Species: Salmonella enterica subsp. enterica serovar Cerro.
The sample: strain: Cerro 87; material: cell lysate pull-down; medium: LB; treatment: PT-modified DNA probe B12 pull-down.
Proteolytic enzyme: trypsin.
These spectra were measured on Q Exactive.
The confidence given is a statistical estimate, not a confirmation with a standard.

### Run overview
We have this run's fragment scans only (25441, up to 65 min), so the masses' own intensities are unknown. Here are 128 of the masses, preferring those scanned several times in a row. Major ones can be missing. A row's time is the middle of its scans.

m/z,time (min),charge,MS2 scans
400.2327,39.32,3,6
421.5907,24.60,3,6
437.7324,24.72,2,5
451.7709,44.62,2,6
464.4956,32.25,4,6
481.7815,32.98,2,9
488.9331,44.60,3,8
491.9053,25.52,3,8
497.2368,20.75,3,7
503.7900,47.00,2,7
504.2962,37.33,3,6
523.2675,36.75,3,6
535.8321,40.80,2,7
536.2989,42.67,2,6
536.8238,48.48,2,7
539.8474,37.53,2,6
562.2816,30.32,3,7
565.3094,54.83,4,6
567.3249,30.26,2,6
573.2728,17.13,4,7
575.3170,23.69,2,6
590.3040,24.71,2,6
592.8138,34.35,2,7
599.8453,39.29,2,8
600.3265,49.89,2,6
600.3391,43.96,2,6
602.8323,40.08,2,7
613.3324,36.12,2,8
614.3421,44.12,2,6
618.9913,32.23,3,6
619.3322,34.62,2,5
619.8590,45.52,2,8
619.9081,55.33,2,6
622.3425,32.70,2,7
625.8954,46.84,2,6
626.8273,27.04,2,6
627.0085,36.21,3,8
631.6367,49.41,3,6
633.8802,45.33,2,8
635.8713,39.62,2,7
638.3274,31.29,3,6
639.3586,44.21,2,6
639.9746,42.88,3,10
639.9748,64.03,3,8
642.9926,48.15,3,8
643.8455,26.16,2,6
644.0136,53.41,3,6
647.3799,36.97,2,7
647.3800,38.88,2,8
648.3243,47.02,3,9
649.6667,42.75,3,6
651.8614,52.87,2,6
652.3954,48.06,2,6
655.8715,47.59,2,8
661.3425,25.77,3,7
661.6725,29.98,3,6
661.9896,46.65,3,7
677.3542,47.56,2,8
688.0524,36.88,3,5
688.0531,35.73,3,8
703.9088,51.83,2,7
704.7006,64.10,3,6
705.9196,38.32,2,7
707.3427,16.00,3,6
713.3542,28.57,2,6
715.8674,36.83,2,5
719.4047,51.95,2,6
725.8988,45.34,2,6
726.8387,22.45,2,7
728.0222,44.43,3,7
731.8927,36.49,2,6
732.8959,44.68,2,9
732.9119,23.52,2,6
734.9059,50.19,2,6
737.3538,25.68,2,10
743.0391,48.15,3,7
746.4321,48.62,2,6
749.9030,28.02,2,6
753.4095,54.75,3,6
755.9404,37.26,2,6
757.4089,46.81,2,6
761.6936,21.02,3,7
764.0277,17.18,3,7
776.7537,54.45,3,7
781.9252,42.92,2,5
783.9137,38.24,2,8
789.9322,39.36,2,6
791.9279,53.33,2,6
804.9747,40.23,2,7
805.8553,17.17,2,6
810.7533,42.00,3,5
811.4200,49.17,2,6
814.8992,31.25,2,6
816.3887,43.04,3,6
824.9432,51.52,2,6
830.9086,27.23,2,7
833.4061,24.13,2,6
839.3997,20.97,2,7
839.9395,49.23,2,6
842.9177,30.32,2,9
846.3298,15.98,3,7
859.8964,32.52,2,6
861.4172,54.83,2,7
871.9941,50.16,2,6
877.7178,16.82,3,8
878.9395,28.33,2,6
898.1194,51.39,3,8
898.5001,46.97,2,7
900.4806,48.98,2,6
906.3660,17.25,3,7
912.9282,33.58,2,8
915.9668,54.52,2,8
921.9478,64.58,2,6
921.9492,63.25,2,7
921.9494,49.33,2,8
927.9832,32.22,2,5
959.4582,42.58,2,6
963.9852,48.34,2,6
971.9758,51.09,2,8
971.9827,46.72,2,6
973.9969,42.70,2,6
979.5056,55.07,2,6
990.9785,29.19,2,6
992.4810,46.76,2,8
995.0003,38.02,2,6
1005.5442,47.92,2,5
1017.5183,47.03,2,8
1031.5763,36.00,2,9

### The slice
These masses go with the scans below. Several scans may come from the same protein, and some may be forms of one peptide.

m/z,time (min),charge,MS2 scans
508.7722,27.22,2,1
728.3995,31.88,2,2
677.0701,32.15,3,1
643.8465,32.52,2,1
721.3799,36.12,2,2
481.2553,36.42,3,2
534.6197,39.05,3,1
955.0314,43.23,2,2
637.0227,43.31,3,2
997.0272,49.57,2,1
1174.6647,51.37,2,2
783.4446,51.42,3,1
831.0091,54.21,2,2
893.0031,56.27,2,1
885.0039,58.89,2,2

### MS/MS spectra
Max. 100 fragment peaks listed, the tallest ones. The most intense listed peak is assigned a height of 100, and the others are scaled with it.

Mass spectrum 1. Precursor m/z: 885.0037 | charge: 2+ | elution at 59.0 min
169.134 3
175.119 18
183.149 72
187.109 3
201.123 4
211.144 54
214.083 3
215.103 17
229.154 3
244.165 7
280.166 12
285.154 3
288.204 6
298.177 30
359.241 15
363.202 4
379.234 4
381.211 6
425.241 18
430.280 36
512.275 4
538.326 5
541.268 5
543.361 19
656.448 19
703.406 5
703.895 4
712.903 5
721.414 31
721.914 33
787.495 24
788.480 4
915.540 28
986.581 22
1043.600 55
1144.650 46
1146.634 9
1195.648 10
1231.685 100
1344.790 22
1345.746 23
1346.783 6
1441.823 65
Top candidate: VDIPLSTGAQMLIAAIR, 99%
From: LysR family transcriptional regulator (A6E75_11230, A0A2T9QF80)
Peak identities: y1 = 175.119; internal-IP-CO = 183.149; a2 = 187.109; internal-LS = 201.123; internal-IP = 211.144; b2 = 215.103; internal-PLS-H2O = 280.166; y2 = 288.204; internal-PLS = 298.177; y3 = 359.241; b4 = 425.241; y4 = 430.280; b5 = 538.326; y5 = 543.361; y6 = 656.448; y14-NH3²⁺ = 712.903; y14²⁺ = 721.414; y14²⁺ M+1 = 721.914; y7 = 787.495; y8 = 915.540; y9 = 986.581; y10 = 1043.600; y11 = 1144.650; y12 = 1231.685; y14 = 1441.823

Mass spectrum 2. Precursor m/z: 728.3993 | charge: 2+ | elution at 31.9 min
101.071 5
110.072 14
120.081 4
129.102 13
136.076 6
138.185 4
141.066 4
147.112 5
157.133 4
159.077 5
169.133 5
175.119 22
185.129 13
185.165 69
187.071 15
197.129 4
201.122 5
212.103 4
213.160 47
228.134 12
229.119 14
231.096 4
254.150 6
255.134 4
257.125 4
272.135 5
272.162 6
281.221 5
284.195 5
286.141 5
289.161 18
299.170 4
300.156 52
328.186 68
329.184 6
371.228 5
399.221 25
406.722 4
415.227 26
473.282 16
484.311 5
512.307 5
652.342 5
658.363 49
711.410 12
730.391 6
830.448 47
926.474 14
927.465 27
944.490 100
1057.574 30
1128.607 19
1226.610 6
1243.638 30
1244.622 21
Top candidate: VLDALNTAGQALNR, 99%
From: LysR family transcriptional regulator (A6E75_11230, A0A2T9QF80)
Peak identities: immonium Q = 101.071; internal-AL-CO = 157.133; internal-DA-CO = 159.077; y1 = 175.119; internal-AL = 185.129; a2 = 185.165; internal-DA = 187.071; internal-LD-CO = 201.122; b2 = 213.160; internal-LN = 228.134; internal-LD = 229.119; internal-AGQ = 257.125; y2-NH3 = 272.135; y2 = 289.161; internal-ALN = 299.170; internal-LDA = 300.156; b3 = 328.186; internal-LNT = 329.184; a4 = 371.228; b4 = 399.221; y8-H2O²⁺ = 406.722; y4 = 473.282; a5 = 484.311; b5 = 512.307; y6 = 658.363; y8 = 830.448; y9-H2O = 926.474; y9-NH3 = 927.465; y9 = 944.490; y10 = 1057.574; y11 = 1128.607; y12-NH3 = 1226.610; y12 = 1243.638

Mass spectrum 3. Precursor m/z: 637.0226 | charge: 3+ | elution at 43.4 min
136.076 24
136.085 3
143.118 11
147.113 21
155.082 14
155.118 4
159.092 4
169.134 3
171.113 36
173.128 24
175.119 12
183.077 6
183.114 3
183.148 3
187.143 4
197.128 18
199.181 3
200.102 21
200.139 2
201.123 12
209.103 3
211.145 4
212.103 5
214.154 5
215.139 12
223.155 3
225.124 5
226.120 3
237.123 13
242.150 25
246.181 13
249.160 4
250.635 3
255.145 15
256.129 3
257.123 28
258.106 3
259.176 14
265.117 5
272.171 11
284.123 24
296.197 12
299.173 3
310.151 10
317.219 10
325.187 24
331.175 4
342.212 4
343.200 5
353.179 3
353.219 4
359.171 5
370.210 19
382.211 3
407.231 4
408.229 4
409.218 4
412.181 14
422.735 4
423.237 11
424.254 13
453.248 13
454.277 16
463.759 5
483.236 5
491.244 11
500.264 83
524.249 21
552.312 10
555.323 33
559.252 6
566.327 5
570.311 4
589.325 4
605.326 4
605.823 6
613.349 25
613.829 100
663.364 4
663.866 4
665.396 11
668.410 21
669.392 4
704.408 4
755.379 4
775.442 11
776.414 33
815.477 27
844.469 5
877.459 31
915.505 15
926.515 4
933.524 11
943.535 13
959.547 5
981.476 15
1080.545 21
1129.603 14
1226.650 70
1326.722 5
Top candidate: LGAQLTVPGEQFLTHAVK, 99%
From: LysR family transcriptional regulator (A6E75_11230, A0A2T9QF80)
Peak identities: a2 = 143.118; y1 = 147.113; b2 = 171.113; a3 = 214.154; b3 = 242.150; y2 = 246.181; internal-GAQ = 257.123; internal-PGE = 284.123; internal-THA = 310.151; y3 = 317.219; internal-QLT-H2O = 325.187; a4 = 342.212; internal-QLT = 343.200; b4-NH3 = 353.179; b4 = 370.210; internal-THAV = 409.218; internal-PGEQ = 412.181; internal-LTHA = 423.237; y4 = 454.277; y8-NH3²⁺ = 463.759; y5 = 555.323; internal-PGEQF = 559.252; b6-H2O = 566.327; y11²⁺ = 613.829; y12²⁺ = 663.364; y12²⁺ M+1 = 663.866; b7-H2O = 665.396; y6 = 668.410; y7 = 815.477; y8-NH3 = 926.515; y8 = 943.535; y10 = 1129.603; y11 = 1226.650

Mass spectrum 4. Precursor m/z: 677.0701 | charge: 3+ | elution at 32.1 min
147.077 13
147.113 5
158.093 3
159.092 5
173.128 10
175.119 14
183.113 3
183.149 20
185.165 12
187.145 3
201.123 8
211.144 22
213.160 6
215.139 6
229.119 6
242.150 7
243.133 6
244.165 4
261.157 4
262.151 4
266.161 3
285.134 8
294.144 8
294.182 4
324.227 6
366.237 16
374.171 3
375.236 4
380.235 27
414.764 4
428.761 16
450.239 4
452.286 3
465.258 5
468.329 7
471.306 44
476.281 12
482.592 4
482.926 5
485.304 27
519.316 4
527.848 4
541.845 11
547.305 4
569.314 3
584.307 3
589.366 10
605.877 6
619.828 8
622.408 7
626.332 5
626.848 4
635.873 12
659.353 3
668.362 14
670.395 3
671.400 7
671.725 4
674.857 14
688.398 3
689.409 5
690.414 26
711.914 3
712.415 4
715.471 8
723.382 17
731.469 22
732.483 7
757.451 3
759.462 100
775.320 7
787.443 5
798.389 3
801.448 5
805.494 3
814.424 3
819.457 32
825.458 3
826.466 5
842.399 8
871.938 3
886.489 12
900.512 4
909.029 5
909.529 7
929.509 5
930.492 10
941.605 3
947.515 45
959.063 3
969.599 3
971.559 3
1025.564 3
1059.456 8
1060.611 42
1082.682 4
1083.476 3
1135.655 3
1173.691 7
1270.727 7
Top candidate: LVVRPGHPLLQETITLSR, 99%
From: LysR family transcriptional regulator (A6E75_11230, A0A2T9QF80)
Peak identities: y1-NH3 = 158.093; internal-LS-CO = 173.128; y1 = 175.119; internal-LS-H2O = 183.113; internal-PL-CO = 183.149; a2 = 185.165; internal-TI-CO = 187.145; internal-LS = 201.123; internal-PL = 211.144; b2 = 213.160; internal-TI = 215.139; internal-LQ = 242.150; y2 = 262.151; internal-PLL = 324.227; y3 = 375.236; b7²⁺ = 380.235; b8²⁺ = 428.761; internal-PLLQ = 452.286; y8-H2O²⁺ = 465.258; b4 = 468.329; y4 = 476.281; b9²⁺ = 485.304; b10²⁺ = 541.845; y5 = 589.366; b11²⁺ = 605.877; b6 = 622.408; y11²⁺ = 635.873; b12²⁺ = 670.395; y6 = 690.414; b13-H2O²⁺ = 711.914; b13-H2O²⁺ M+1 = 712.415; a7 = 731.469; b7 = 759.462; y7-H2O = 801.448; y7 = 819.457; y16-NH3²⁺ = 900.512; y16²⁺ = 909.029; y16²⁺ M+1 = 909.529; y8-H2O = 929.509; y8-NH3 = 930.492; a9 = 941.605; y8 = 947.515; b9 = 969.599; b10 = 1082.682; y10 = 1173.691; y11 = 1270.727

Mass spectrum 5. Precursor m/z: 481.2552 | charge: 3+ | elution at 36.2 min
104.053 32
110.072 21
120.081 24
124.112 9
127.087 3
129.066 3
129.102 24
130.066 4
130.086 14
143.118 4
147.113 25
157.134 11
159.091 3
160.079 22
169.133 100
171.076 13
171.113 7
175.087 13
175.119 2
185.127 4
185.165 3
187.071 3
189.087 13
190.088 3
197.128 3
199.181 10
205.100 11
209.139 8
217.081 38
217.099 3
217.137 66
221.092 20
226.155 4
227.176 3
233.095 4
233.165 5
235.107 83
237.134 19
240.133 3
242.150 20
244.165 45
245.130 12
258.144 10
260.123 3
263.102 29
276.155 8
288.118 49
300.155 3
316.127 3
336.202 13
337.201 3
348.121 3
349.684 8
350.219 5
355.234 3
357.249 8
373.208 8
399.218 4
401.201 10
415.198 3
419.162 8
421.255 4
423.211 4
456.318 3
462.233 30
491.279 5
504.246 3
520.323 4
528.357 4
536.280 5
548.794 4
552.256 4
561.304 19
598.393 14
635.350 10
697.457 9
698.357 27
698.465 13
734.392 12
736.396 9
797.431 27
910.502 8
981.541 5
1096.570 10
Top candidate: IMTDAIVHVWEK, 99%
From: Glutamate dehydrogenase (A6E75_19200, A0A2T9Q3T5)
Peak identities: immonium M = 104.053; immonium H = 110.072; y1-H2O = 129.102; y2-NH3²⁺ = 130.066; y1-NH3 = 130.086; y1 = 147.113; immonium W = 159.091; a2 = 217.137; b2 = 245.130; y2-H2O = 258.144; y2 = 276.155; internal-TDA = 288.118; internal-DAI = 300.155; internal-VHV = 336.202; internal-MTD = 348.121; y5²⁺ = 349.684; internal-IVH = 350.219; y6²⁺ = 399.218; internal-TDAI = 401.201; internal-VWE = 415.198; internal-MTDA = 419.162; internal-AIVH = 421.255; internal-HVW = 423.211; y3 = 462.233; y8²⁺ = 491.279; y9²⁺ = 548.794; internal-HVWE = 552.256; y4 = 561.304; y5 = 698.357; y6 = 797.431; y7 = 910.502; y8 = 981.541; y9 = 1096.570
Probably mixed in: DFVAAVLPK, charge 2, m/z 480.28; its peaks: y2 = 244.165; b2 = 263.102; y3 = 357.249; y4 = 456.318; b5 = 504.246; y6 = 598.393; y7 = 697.457

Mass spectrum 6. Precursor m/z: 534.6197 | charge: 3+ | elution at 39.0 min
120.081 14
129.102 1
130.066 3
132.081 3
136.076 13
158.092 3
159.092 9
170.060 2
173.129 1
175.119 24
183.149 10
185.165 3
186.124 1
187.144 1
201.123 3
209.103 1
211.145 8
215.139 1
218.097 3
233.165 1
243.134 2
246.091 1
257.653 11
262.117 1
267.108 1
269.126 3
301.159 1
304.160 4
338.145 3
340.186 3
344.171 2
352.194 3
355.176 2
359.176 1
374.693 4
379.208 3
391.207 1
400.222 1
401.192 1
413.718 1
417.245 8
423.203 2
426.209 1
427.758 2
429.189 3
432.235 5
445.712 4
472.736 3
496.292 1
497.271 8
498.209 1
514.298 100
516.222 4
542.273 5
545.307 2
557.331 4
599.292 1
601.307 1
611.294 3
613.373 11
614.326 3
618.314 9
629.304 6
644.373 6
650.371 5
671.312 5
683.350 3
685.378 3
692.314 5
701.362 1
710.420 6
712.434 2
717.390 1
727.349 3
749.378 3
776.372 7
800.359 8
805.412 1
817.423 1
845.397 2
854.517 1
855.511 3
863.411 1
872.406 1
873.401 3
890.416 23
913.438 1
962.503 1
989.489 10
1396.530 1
Top candidate: YGAHSLFNVVPLER, 99%
From: DeoR/GlpR transcriptional regulator (A6E75_15435, A0A2T9Q827)
Peak identities: immonium F = 120.081; immonium Y = 136.076; y1-NH3 = 158.092; internal-SL-CO = 173.129; y1 = 175.119; internal-PL-CO = 183.149; internal-SL = 201.123; internal-AH = 209.103; internal-PL = 211.145; internal-LE-CO = 215.139; internal-LE = 243.134; y4²⁺ = 257.653; internal-FN = 262.117; y2 = 304.160; internal-PLE = 340.186; y3-NH3 = 400.222; a4 = 401.192; y3 = 417.245; b4 = 429.189; b8²⁺ = 445.712; y4-H2O = 496.292; y4-NH3 = 497.271; b5-H2O = 498.209; y4 = 514.298; b5 = 516.222; a6 = 601.307; b6-H2O = 611.294; y5 = 613.373; b6 = 629.304; y6 = 712.434; b7 = 776.372; b8-H2O = 872.406; b8 = 890.416; b9 = 989.489
Probably mixed in: EHAPWALEEYGFR, charge 3, m/z 535.59; its peaks: b2 = 267.108; b3 = 338.145; y3 = 379.208; y4 = 542.273; y5 = 671.312; b6 = 692.314; y6 = 800.359; y7 = 913.438

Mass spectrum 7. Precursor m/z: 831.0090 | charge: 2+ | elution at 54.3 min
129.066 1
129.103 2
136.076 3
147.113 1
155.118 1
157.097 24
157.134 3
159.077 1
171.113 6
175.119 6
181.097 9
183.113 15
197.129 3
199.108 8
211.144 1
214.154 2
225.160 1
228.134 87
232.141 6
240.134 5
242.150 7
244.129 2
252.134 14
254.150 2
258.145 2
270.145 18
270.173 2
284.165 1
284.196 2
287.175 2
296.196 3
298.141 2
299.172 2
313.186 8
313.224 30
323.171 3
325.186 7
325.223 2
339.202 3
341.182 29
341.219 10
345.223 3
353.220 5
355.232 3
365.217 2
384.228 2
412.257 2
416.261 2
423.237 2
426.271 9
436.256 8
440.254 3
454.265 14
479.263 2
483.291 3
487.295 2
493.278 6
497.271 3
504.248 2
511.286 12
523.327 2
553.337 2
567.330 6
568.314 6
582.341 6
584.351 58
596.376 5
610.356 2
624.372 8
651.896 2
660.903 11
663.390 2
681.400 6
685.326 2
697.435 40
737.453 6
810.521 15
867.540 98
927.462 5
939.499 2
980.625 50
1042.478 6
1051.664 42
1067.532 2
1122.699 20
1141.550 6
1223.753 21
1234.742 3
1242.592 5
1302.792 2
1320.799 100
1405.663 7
Top candidate: VGALPTAALGILPAAIGR, 99%
From: LysR family transcriptional regulator (A6E75_11230, A0A2T9QF80)
Peak identities: internal-GA = 129.066; a2 = 129.103; b2 = 157.097; internal-LG = 171.113; y1 = 175.119; internal-PT-H2O = 181.097; internal-PT = 199.108; internal-LP = 211.144; b3 = 228.134; y2 = 232.141; internal-PAA = 240.134; internal-GAL = 242.150; internal-TAA = 244.129; internal-PTA-H2O = 252.134; internal-PTA = 270.145; internal-LGI = 284.196; internal-AALG = 313.186; a4 = 313.224; internal-GALP = 339.202; internal-PTAA = 341.182; b4 = 341.219; y3 = 345.223; internal-LPAA = 353.220; internal-ALGI = 355.232; y4 = 416.261; internal-PTAAL = 454.265; y5 = 487.295; internal-PTAALG = 511.286; y12-NH3²⁺ = 553.337; y6-NH3 = 567.330; y6 = 584.351; b7 = 610.356; y14-H2O²⁺ = 651.896; y14²⁺ = 660.903; y7 = 697.435; y8 = 810.521; y9 = 867.540; y10 = 980.625; y11 = 1051.664; y12 = 1122.699; y13 = 1223.753; y14-H2O = 1302.792; y14 = 1320.799

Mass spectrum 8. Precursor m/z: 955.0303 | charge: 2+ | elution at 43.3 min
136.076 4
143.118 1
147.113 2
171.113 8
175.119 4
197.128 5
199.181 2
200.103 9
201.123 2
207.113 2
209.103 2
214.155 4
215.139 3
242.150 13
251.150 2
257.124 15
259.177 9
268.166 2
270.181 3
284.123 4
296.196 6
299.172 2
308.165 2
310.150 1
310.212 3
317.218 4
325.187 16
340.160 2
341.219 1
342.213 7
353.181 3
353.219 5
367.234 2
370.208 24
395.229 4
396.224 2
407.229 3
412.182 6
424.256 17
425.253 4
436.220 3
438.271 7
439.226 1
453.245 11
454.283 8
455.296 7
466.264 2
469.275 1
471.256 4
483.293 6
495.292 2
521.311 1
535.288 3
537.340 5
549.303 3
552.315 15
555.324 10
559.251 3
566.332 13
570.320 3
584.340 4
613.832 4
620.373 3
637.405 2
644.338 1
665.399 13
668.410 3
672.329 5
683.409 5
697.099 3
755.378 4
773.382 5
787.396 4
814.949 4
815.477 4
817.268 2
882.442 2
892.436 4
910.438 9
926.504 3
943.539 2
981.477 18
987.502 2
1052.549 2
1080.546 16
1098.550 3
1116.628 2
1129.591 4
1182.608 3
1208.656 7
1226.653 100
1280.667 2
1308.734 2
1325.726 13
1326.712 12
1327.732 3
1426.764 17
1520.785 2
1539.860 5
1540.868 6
Same neutral mass as scan 3, at another charge and at about the same time. Recurring here: scan 3's y3, y5, y6, y7, y8, y10, y11 and y11²⁺.
Top candidate: LGAQLTVPGEQFLTHAVK, 99%
From: LysR family transcriptional regulator (A6E75_11230, A0A2T9QF80)
Peak identities: a2 = 143.118; y1 = 147.113; b2 = 171.113; internal-VP = 197.128; internal-AQ = 200.103; internal-TV = 201.123; internal-HA = 209.103; a3 = 214.155; internal-LT = 215.139; b3 = 242.150; internal-GAQ = 257.124; internal-PGE = 284.123; internal-THA = 310.150; y3 = 317.218; a4 = 342.213; b4-NH3 = 353.181; b4 = 370.208; internal-PGEQ = 412.182; a5 = 455.296; b5-NH3 = 466.264; b5 = 483.293; y5 = 555.324; internal-PGEQF = 559.251; b6-H2O = 566.332; b6 = 584.340; y11²⁺ = 613.832; b7-H2O = 665.399; y6 = 668.410; b7 = 683.409; y7 = 815.477; y8-NH3 = 926.504; y8 = 943.539; y10 = 1129.591; y11 = 1226.653; y12 = 1325.726; y13 = 1426.764; y14 = 1539.860; y14 M+1 = 1540.868

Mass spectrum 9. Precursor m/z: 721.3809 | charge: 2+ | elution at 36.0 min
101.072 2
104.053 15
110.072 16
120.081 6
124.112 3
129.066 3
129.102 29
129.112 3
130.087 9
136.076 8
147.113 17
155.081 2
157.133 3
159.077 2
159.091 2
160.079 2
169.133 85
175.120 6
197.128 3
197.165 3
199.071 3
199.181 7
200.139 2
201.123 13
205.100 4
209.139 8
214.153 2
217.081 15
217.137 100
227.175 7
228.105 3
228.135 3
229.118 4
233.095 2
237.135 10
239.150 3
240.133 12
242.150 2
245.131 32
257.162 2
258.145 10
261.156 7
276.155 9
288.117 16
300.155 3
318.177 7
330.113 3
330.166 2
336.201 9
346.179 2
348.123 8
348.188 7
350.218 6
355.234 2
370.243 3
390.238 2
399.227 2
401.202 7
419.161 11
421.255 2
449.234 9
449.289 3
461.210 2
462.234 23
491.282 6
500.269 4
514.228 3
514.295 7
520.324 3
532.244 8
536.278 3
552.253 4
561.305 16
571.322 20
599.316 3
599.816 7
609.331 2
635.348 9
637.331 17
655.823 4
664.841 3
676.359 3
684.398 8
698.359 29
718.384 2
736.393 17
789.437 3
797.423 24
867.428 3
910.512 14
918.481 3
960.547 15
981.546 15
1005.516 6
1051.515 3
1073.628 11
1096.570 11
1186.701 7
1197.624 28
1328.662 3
Same neutral mass as scan 5, at another charge and at about the same time. Shared peaks include scan 5's y3, y4, y5, y6, y7, y8, y8²⁺ and y9.
Top candidate: IMTDAIVHVWEK, 99%
From: Glutamate dehydrogenase (A6E75_19200, A0A2T9Q3T5)
Peak identities: immonium M = 104.053; immonium H = 110.072; y1-H2O = 129.102; y1-NH3 = 130.087; y1 = 147.113; immonium W = 159.091; internal-TD-H2O = 199.071; internal-MT-CO = 205.100; internal-VH-CO = 209.139; internal-TD = 217.081; a2 = 217.137; internal-MT = 233.095; internal-VH = 237.135; b2 = 245.131; y2-H2O = 258.145; y2 = 276.155; internal-TDA = 288.117; internal-DAI = 300.155; internal-MTD-H2O = 330.113; internal-VHV = 336.201; b3 = 346.179; internal-MTD = 348.123; internal-IVH = 350.218; internal-DAIV = 399.227; internal-TDAI = 401.202; internal-MTDA = 419.161; internal-AIVH = 421.255; internal-IVHV = 449.289; b4 = 461.210; y3 = 462.234; y8²⁺ = 491.282; b5-H2O = 514.228; b5 = 532.244; internal-HVWE = 552.253; y4 = 561.305; y10²⁺ = 599.316; y11-H2O²⁺ = 655.823; y11²⁺ = 664.841; y5 = 698.359; y6 = 797.423; y7 = 910.512; y8 = 981.546; y9 = 1096.570; y10 = 1197.624; y11 = 1328.662

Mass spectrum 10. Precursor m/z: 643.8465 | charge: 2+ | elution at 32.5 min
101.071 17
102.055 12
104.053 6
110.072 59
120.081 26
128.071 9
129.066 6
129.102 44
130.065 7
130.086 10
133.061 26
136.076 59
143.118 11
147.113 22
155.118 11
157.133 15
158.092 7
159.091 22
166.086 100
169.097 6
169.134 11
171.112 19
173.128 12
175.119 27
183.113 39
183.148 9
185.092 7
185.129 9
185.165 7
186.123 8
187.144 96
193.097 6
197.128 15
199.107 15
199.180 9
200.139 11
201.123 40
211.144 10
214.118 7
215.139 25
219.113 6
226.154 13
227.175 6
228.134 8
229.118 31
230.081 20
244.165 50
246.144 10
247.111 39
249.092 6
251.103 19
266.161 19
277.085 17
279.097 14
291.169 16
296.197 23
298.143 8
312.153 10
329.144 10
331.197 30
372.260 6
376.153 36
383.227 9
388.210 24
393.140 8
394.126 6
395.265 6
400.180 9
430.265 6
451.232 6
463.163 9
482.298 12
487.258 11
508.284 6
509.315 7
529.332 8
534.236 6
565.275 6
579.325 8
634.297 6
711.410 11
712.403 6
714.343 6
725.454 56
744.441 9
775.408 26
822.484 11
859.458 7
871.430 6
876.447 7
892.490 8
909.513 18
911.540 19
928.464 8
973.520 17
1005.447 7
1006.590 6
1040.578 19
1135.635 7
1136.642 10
Top candidate: VM(ox)EWPVVVSPK, 99%
From: LysR family transcriptional regulator (A6E75_11230, A0A2T9QF80)
Peak identities: immonium E = 102.055; immonium M = 104.053; y1-H2O = 129.102; y1-NH3 = 130.086; y1 = 147.113; immonium W = 159.091; b2-CH4SO = 183.113; a2 = 219.113; y2-H2O = 226.154; y2 = 244.165; b2 = 247.111; b3-CH4SO = 312.153; y3 = 331.197; b3 = 376.153; y4 = 430.265; y5 = 529.332; y7 = 725.454; b8-CH4SO = 892.490; y8 = 911.540; y9 = 1040.578

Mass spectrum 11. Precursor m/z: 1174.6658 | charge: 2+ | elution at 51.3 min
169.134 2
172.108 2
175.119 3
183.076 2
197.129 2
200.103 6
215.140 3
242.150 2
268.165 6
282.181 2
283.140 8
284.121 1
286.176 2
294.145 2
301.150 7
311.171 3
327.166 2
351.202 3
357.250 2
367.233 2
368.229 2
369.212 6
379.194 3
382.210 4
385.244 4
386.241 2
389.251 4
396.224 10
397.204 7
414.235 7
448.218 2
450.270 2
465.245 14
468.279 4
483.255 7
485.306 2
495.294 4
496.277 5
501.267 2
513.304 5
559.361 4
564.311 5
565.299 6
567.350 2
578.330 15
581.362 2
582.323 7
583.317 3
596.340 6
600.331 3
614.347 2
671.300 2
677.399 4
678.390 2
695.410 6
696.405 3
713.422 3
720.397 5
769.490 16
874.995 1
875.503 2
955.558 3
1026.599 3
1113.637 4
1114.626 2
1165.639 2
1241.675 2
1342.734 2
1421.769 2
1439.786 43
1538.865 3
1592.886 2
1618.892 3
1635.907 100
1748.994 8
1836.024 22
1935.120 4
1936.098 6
Top candidate: QATLVSLPVPTQSAGEPIGILTR, 99%
From: LysR family transcriptional regulator (A6E75_11230, A0A2T9QF80)
Peak identities: internal-PV-CO = 169.134; a2 = 172.108; y1 = 175.119; b2-NH3 = 183.076; internal-PV = 197.129; b2 = 200.103; internal-TL = 215.140; internal-PIG = 268.165; b3-H2O = 283.140; b3-NH3 = 284.121; internal-ATL = 286.176; b3 = 301.150; internal-PTQ = 327.166; internal-ATLV = 385.244; a4 = 386.241; y3 = 389.251; b4-H2O = 396.224; b4-NH3 = 397.204; b4 = 414.235; y4-NH3 = 485.306; b5-H2O = 495.294; b5-NH3 = 496.277; b5 = 513.304; y5 = 559.361; b6-H2O = 582.323; b6 = 600.331; b7-H2O = 695.410; b7 = 713.422; y14²⁺ = 720.397; y7 = 769.490; y17²⁺ = 874.995; y17²⁺ M+1 = 875.503; y9 = 955.558; y10 = 1026.599; y11 = 1113.637; y12 = 1241.675; y13 = 1342.734; y14-H2O = 1421.769; y14 = 1439.786; y15 = 1538.865; y16-NH3 = 1618.892; y16 = 1635.907; y17 = 1748.994; y18 = 1836.024

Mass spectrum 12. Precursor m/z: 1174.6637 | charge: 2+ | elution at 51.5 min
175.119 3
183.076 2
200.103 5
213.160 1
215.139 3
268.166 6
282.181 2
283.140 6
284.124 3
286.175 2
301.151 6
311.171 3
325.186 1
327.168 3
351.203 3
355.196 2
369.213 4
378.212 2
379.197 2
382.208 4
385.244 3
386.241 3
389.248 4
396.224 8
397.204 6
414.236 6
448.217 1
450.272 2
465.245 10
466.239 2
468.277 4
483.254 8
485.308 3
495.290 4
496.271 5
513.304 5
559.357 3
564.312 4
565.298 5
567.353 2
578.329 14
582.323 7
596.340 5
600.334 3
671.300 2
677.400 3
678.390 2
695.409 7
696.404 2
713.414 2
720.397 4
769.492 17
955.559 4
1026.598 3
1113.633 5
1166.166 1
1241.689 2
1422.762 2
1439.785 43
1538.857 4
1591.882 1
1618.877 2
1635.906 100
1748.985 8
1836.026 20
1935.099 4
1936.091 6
Same precursor as scan 11 and at about the same time. The peaks in common include that scan's y11, y12, y14, y14²⁺, y15, y16, y17 and y18.
Top candidate: QATLVSLPVPTQSAGEPIGILTR, 99%
From: LysR family transcriptional regulator (A6E75_11230, A0A2T9QF80)
Peak identities: y1 = 175.119; b2-NH3 = 183.076; b2 = 200.103; internal-LV = 213.160; internal-TL = 215.139; internal-PIG = 268.166; b3-H2O = 283.140; b3-NH3 = 284.124; internal-ATL = 286.175; b3 = 301.151; internal-PTQ = 327.168; internal-ATLV = 385.244; a4 = 386.241; y3 = 389.248; b4-H2O = 396.224; b4-NH3 = 397.204; b4 = 414.236; y4-NH3 = 485.308; b5-H2O = 495.290; b5-NH3 = 496.271; b5 = 513.304; y5 = 559.357; b6-H2O = 582.323; b6 = 600.334; b7-H2O = 695.409; b7 = 713.414; y14²⁺ = 720.397; y7 = 769.492; y9 = 955.559; y10 = 1026.598; y11 = 1113.633; y12 = 1241.689; y14-NH3 = 1422.762; y14 = 1439.785; y15 = 1538.857; y16-NH3 = 1618.877; y16 = 1635.906; y17 = 1748.985; y18 = 1836.026; y19 = 1935.099; y19 M+1 = 1936.091

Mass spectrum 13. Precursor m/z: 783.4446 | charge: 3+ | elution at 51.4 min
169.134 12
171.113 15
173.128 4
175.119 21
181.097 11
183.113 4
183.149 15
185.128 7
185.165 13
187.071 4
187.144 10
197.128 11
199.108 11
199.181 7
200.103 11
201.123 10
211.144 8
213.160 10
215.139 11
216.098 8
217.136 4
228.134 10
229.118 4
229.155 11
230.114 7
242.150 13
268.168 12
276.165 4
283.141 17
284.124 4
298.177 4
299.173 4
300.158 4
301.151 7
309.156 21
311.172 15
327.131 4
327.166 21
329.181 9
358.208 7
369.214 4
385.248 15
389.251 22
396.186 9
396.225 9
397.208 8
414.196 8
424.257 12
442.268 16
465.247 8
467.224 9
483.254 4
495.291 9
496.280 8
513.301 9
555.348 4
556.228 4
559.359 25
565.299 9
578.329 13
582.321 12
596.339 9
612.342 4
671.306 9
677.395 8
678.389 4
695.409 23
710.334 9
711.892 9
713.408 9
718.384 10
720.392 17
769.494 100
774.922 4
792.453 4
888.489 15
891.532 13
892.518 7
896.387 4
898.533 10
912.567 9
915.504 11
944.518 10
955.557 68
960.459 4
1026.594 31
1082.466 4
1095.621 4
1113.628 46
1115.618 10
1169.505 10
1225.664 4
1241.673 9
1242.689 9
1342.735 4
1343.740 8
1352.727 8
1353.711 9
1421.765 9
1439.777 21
Same neutral mass as scan 12, in a different charge state and at about the same time. Recurring here: that scan's y5, y7, y9, y10, y11, y12, y14 and y14²⁺.
Top candidate: QATLVSLPVPTQSAGEPIGILTR, 99%
From: LysR family transcriptional regulator (A6E75_11230, A0A2T9QF80)
Peak identities: internal-PV-CO = 169.134; internal-IG = 171.113; internal-SL-CO = 173.128; y1 = 175.119; internal-PT-H2O = 181.097; internal-SL-H2O = 183.113; internal-LP-CO = 183.149; internal-LV-CO = 185.165; internal-GE = 187.071; internal-TL-CO = 187.144; internal-PV = 197.128; internal-PT = 199.108; b2 = 200.103; internal-SL = 201.123; internal-LP = 211.144; internal-LV = 213.160; internal-TL = 215.139; internal-QS = 216.098; internal-TQ = 230.114; internal-PIG = 268.168; y2 = 276.165; b3-H2O = 283.141; b3-NH3 = 284.124; internal-SLP = 298.177; b3 = 301.151; internal-PTQ-H2O = 309.156; internal-PTQ = 327.166; y7²⁺ = 385.248; y3 = 389.251; b4-H2O = 396.225; b4-NH3 = 397.208; internal-PTQS = 414.196; b5-H2O = 495.291; b5-NH3 = 496.280; b5 = 513.301; y5 = 559.359; b6-H2O = 582.321; y12-H2O²⁺ = 612.342; b7-H2O = 695.409; y14-NH3²⁺ = 711.892; b7 = 713.408; y14²⁺ = 720.392; y7 = 769.494; b8-H2O = 792.453; b9-H2O = 891.532; b9-NH3 = 892.518; y8 = 898.533; y9 = 955.557; y10 = 1026.594; y11-H2O = 1095.621; y11 = 1113.628; y12 = 1241.673; y13 = 1342.735; y14-H2O = 1421.765; y14 = 1439.777

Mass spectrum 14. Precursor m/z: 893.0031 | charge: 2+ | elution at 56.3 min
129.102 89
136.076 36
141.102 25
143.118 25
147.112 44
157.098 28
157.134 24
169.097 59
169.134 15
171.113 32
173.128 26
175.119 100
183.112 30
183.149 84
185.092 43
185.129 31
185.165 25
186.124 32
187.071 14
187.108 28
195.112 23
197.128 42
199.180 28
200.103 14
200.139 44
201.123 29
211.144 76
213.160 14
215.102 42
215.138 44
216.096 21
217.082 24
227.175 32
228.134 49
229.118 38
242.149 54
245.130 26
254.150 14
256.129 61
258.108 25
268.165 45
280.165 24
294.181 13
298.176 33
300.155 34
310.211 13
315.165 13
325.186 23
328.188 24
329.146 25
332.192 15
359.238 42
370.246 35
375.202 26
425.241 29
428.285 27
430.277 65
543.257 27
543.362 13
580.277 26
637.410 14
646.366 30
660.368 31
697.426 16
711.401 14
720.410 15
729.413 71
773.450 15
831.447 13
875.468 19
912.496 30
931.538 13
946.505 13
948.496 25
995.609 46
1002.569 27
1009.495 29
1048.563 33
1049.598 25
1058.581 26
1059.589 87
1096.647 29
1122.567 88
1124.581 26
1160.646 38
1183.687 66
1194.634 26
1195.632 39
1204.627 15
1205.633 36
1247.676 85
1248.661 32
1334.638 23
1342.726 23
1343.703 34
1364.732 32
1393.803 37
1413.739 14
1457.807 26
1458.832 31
Compared with scan 1, this peptide measures about 16.00 Da heavier. Shared peaks include that scan's b2, b4, y1, y3, y4 and y5. Moved by the same mass: that scan's y8 to 931.538, y9 to 1002.569, y10 to 1059.589, y11 to 1160.646, y12 to 1247.676.
Top candidate: VDIPLSTGAQM(ox)LIAAIR, 99%
From: LysR family transcriptional regulator (A6E75_11230, A0A2T9QF80)
Peak identities: y1 = 175.119; a2 = 187.108; b2 = 215.102; internal-PLS-H2O = 280.165; internal-PLS = 298.176; b3 = 328.188; y3 = 359.238; b4 = 425.241; y4 = 430.277; y5 = 543.362; y14-H2O²⁺ = 720.410; y14²⁺ = 729.413; y8 = 931.538; y9 = 1002.569; y10 = 1059.589; y11-CH4SO = 1096.647; y11 = 1160.646; y12 = 1247.676; y13-H2O = 1342.726; y14 = 1457.807

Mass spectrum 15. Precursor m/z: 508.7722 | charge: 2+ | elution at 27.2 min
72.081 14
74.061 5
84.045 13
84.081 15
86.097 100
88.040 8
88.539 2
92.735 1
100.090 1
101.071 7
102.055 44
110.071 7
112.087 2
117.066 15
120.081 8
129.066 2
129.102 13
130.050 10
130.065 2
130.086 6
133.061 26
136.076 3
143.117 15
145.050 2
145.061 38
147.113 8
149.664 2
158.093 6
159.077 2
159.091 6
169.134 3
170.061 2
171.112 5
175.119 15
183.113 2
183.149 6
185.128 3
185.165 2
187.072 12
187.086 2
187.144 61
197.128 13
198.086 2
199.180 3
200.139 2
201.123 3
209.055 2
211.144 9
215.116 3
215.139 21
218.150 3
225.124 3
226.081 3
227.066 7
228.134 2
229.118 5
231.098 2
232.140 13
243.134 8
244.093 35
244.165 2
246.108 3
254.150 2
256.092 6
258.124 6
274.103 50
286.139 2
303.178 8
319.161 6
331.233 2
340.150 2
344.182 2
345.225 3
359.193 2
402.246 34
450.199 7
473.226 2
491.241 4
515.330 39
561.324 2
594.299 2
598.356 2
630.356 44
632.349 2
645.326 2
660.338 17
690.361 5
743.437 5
Top candidate: SGEIDLGIGR, 99%
From: LysR family transcriptional regulator (A6E75_11230, A0A2T9QF80)
Peak identities: immonium E-H2O = 84.045; immonium L/I = 86.097; immonium D = 88.040; immonium E = 102.055; immonium R-NH3 = 112.087; a2 = 117.066; internal-LG-CO = 143.117; b2 = 145.061; y1-NH3 = 158.093; internal-GE-CO = 159.077; internal-LG = 171.112; y1 = 175.119; internal-GE = 187.072; internal-ID-CO = 201.123; y2-NH3 = 215.116; internal-EI-CO = 215.139; internal-EI-H2O = 225.124; internal-GIG = 228.134; internal-ID = 229.118; y2 = 232.140; internal-EI = 243.134; a3 = 246.108; b3-H2O = 256.092; b3 = 274.103; internal-DLG = 286.139; y3 = 345.225; y4 = 402.246; y5 = 515.330; y6 = 630.356; y7 = 743.437

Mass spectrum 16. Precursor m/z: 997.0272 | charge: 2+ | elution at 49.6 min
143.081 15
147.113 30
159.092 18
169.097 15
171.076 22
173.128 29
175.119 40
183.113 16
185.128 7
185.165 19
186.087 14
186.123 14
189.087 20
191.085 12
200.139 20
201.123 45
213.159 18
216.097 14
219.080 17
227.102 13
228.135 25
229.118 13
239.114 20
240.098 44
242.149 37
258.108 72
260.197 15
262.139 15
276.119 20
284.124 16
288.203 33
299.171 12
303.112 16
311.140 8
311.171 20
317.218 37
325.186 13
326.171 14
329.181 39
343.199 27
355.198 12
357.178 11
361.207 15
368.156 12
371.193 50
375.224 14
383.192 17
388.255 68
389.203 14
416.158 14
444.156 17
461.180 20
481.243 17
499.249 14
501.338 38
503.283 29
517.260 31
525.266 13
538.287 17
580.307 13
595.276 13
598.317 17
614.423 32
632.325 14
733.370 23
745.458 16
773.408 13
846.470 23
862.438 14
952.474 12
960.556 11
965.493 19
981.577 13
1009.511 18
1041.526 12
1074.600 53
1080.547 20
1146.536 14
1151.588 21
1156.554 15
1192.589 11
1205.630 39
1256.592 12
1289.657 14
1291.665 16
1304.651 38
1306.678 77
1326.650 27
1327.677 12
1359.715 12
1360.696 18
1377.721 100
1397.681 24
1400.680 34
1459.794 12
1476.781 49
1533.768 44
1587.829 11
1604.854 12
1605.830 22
Top candidate: STSLQVATMNNTMLLAGLK, 99%
From: LysR family transcriptional regulator (A6E75_11230, A0A2T9QF80)
Peak identities: y1 = 147.113; b2-H2O = 171.076; b2 = 189.087; internal-LAG = 242.149; b3-H2O = 258.108; y2 = 260.197; b3 = 276.119; internal-QVA = 299.171; internal-SLQ-H2O = 311.171; y3 = 317.218; internal-SLQ = 329.181; a4 = 361.207; b4-H2O = 371.193; y4 = 388.255; b4 = 389.203; internal-TMNN = 461.180; b5-H2O = 499.249; y5 = 501.338; b5 = 517.260; b6-H2O = 598.317; y6 = 614.423; y7 = 745.458; y9 = 960.556; y10 = 1074.600; y11 = 1205.630; y12-NH3 = 1289.657; y12 = 1306.678; y13-H2O = 1359.715; y13-NH3 = 1360.696; y13 = 1377.721; y14 = 1476.781; y15-NH3 = 1587.829; y15 = 1604.854

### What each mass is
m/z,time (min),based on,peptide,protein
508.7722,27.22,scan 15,SGEIDLGIGR,LysR family transcriptional regulator (A0A2T9QF80)
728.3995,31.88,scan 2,VLDALNTAGQALNR,LysR family transcriptional regulator (A0A2T9QF80)
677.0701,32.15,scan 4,LVVRPGHPLLQETITLSR,LysR family transcriptional regulator (A0A2T9QF80)
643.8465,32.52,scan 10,VM(ox)EWPVVVSPK,LysR family transcriptional regulator (A0A2T9QF80)
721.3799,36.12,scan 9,IMTDAIVHVWEK,Glutamate dehydrogenase (A0A2T9Q3T5)
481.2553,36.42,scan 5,IMTDAIVHVWEK,Glutamate dehydrogenase (A0A2T9Q3T5)
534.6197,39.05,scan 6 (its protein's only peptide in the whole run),YGAHSLFNVVPLER,DeoR/GlpR transcriptional regulator (A0A2T9Q827) (rests on one peptide)
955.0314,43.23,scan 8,LGAQLTVPGEQFLTHAVK,LysR family transcriptional regulator (A0A2T9QF80)
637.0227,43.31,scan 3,LGAQLTVPGEQFLTHAVK,LysR family transcriptional regulator (A0A2T9QF80)
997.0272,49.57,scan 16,STSLQVATMNNTMLLAGLK,LysR family transcriptional regulator (A0A2T9QF80)
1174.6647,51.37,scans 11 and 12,QATLVSLPVPTQSAGEPIGILTR,LysR family transcriptional regulator (A0A2T9QF80)
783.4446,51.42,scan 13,QATLVSLPVPTQSAGEPIGILTR,LysR family transcriptional regulator (A0A2T9QF80)
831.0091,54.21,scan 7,VGALPTAALGILPAAIGR,LysR family transcriptional regulator (A0A2T9QF80)
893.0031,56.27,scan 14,VDIPLSTGAQM(ox)LIAAIR,LysR family transcriptional regulator (A0A2T9QF80)
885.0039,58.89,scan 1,VDIPLSTGAQMLIAAIR,LysR family transcriptional regulator (A0A2T9QF80)

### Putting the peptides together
- Scans 1, 2, 3, 4, 7, 8, 10, 11, 12, 13, 14, 15 and 16: 9 peptides of LysR family transcriptional regulator (A6E75_11230, A0A2T9QF80). These scans cover residues 63-94, 105-122, 129-157, 179-207 and 263-302 of its 307 residues.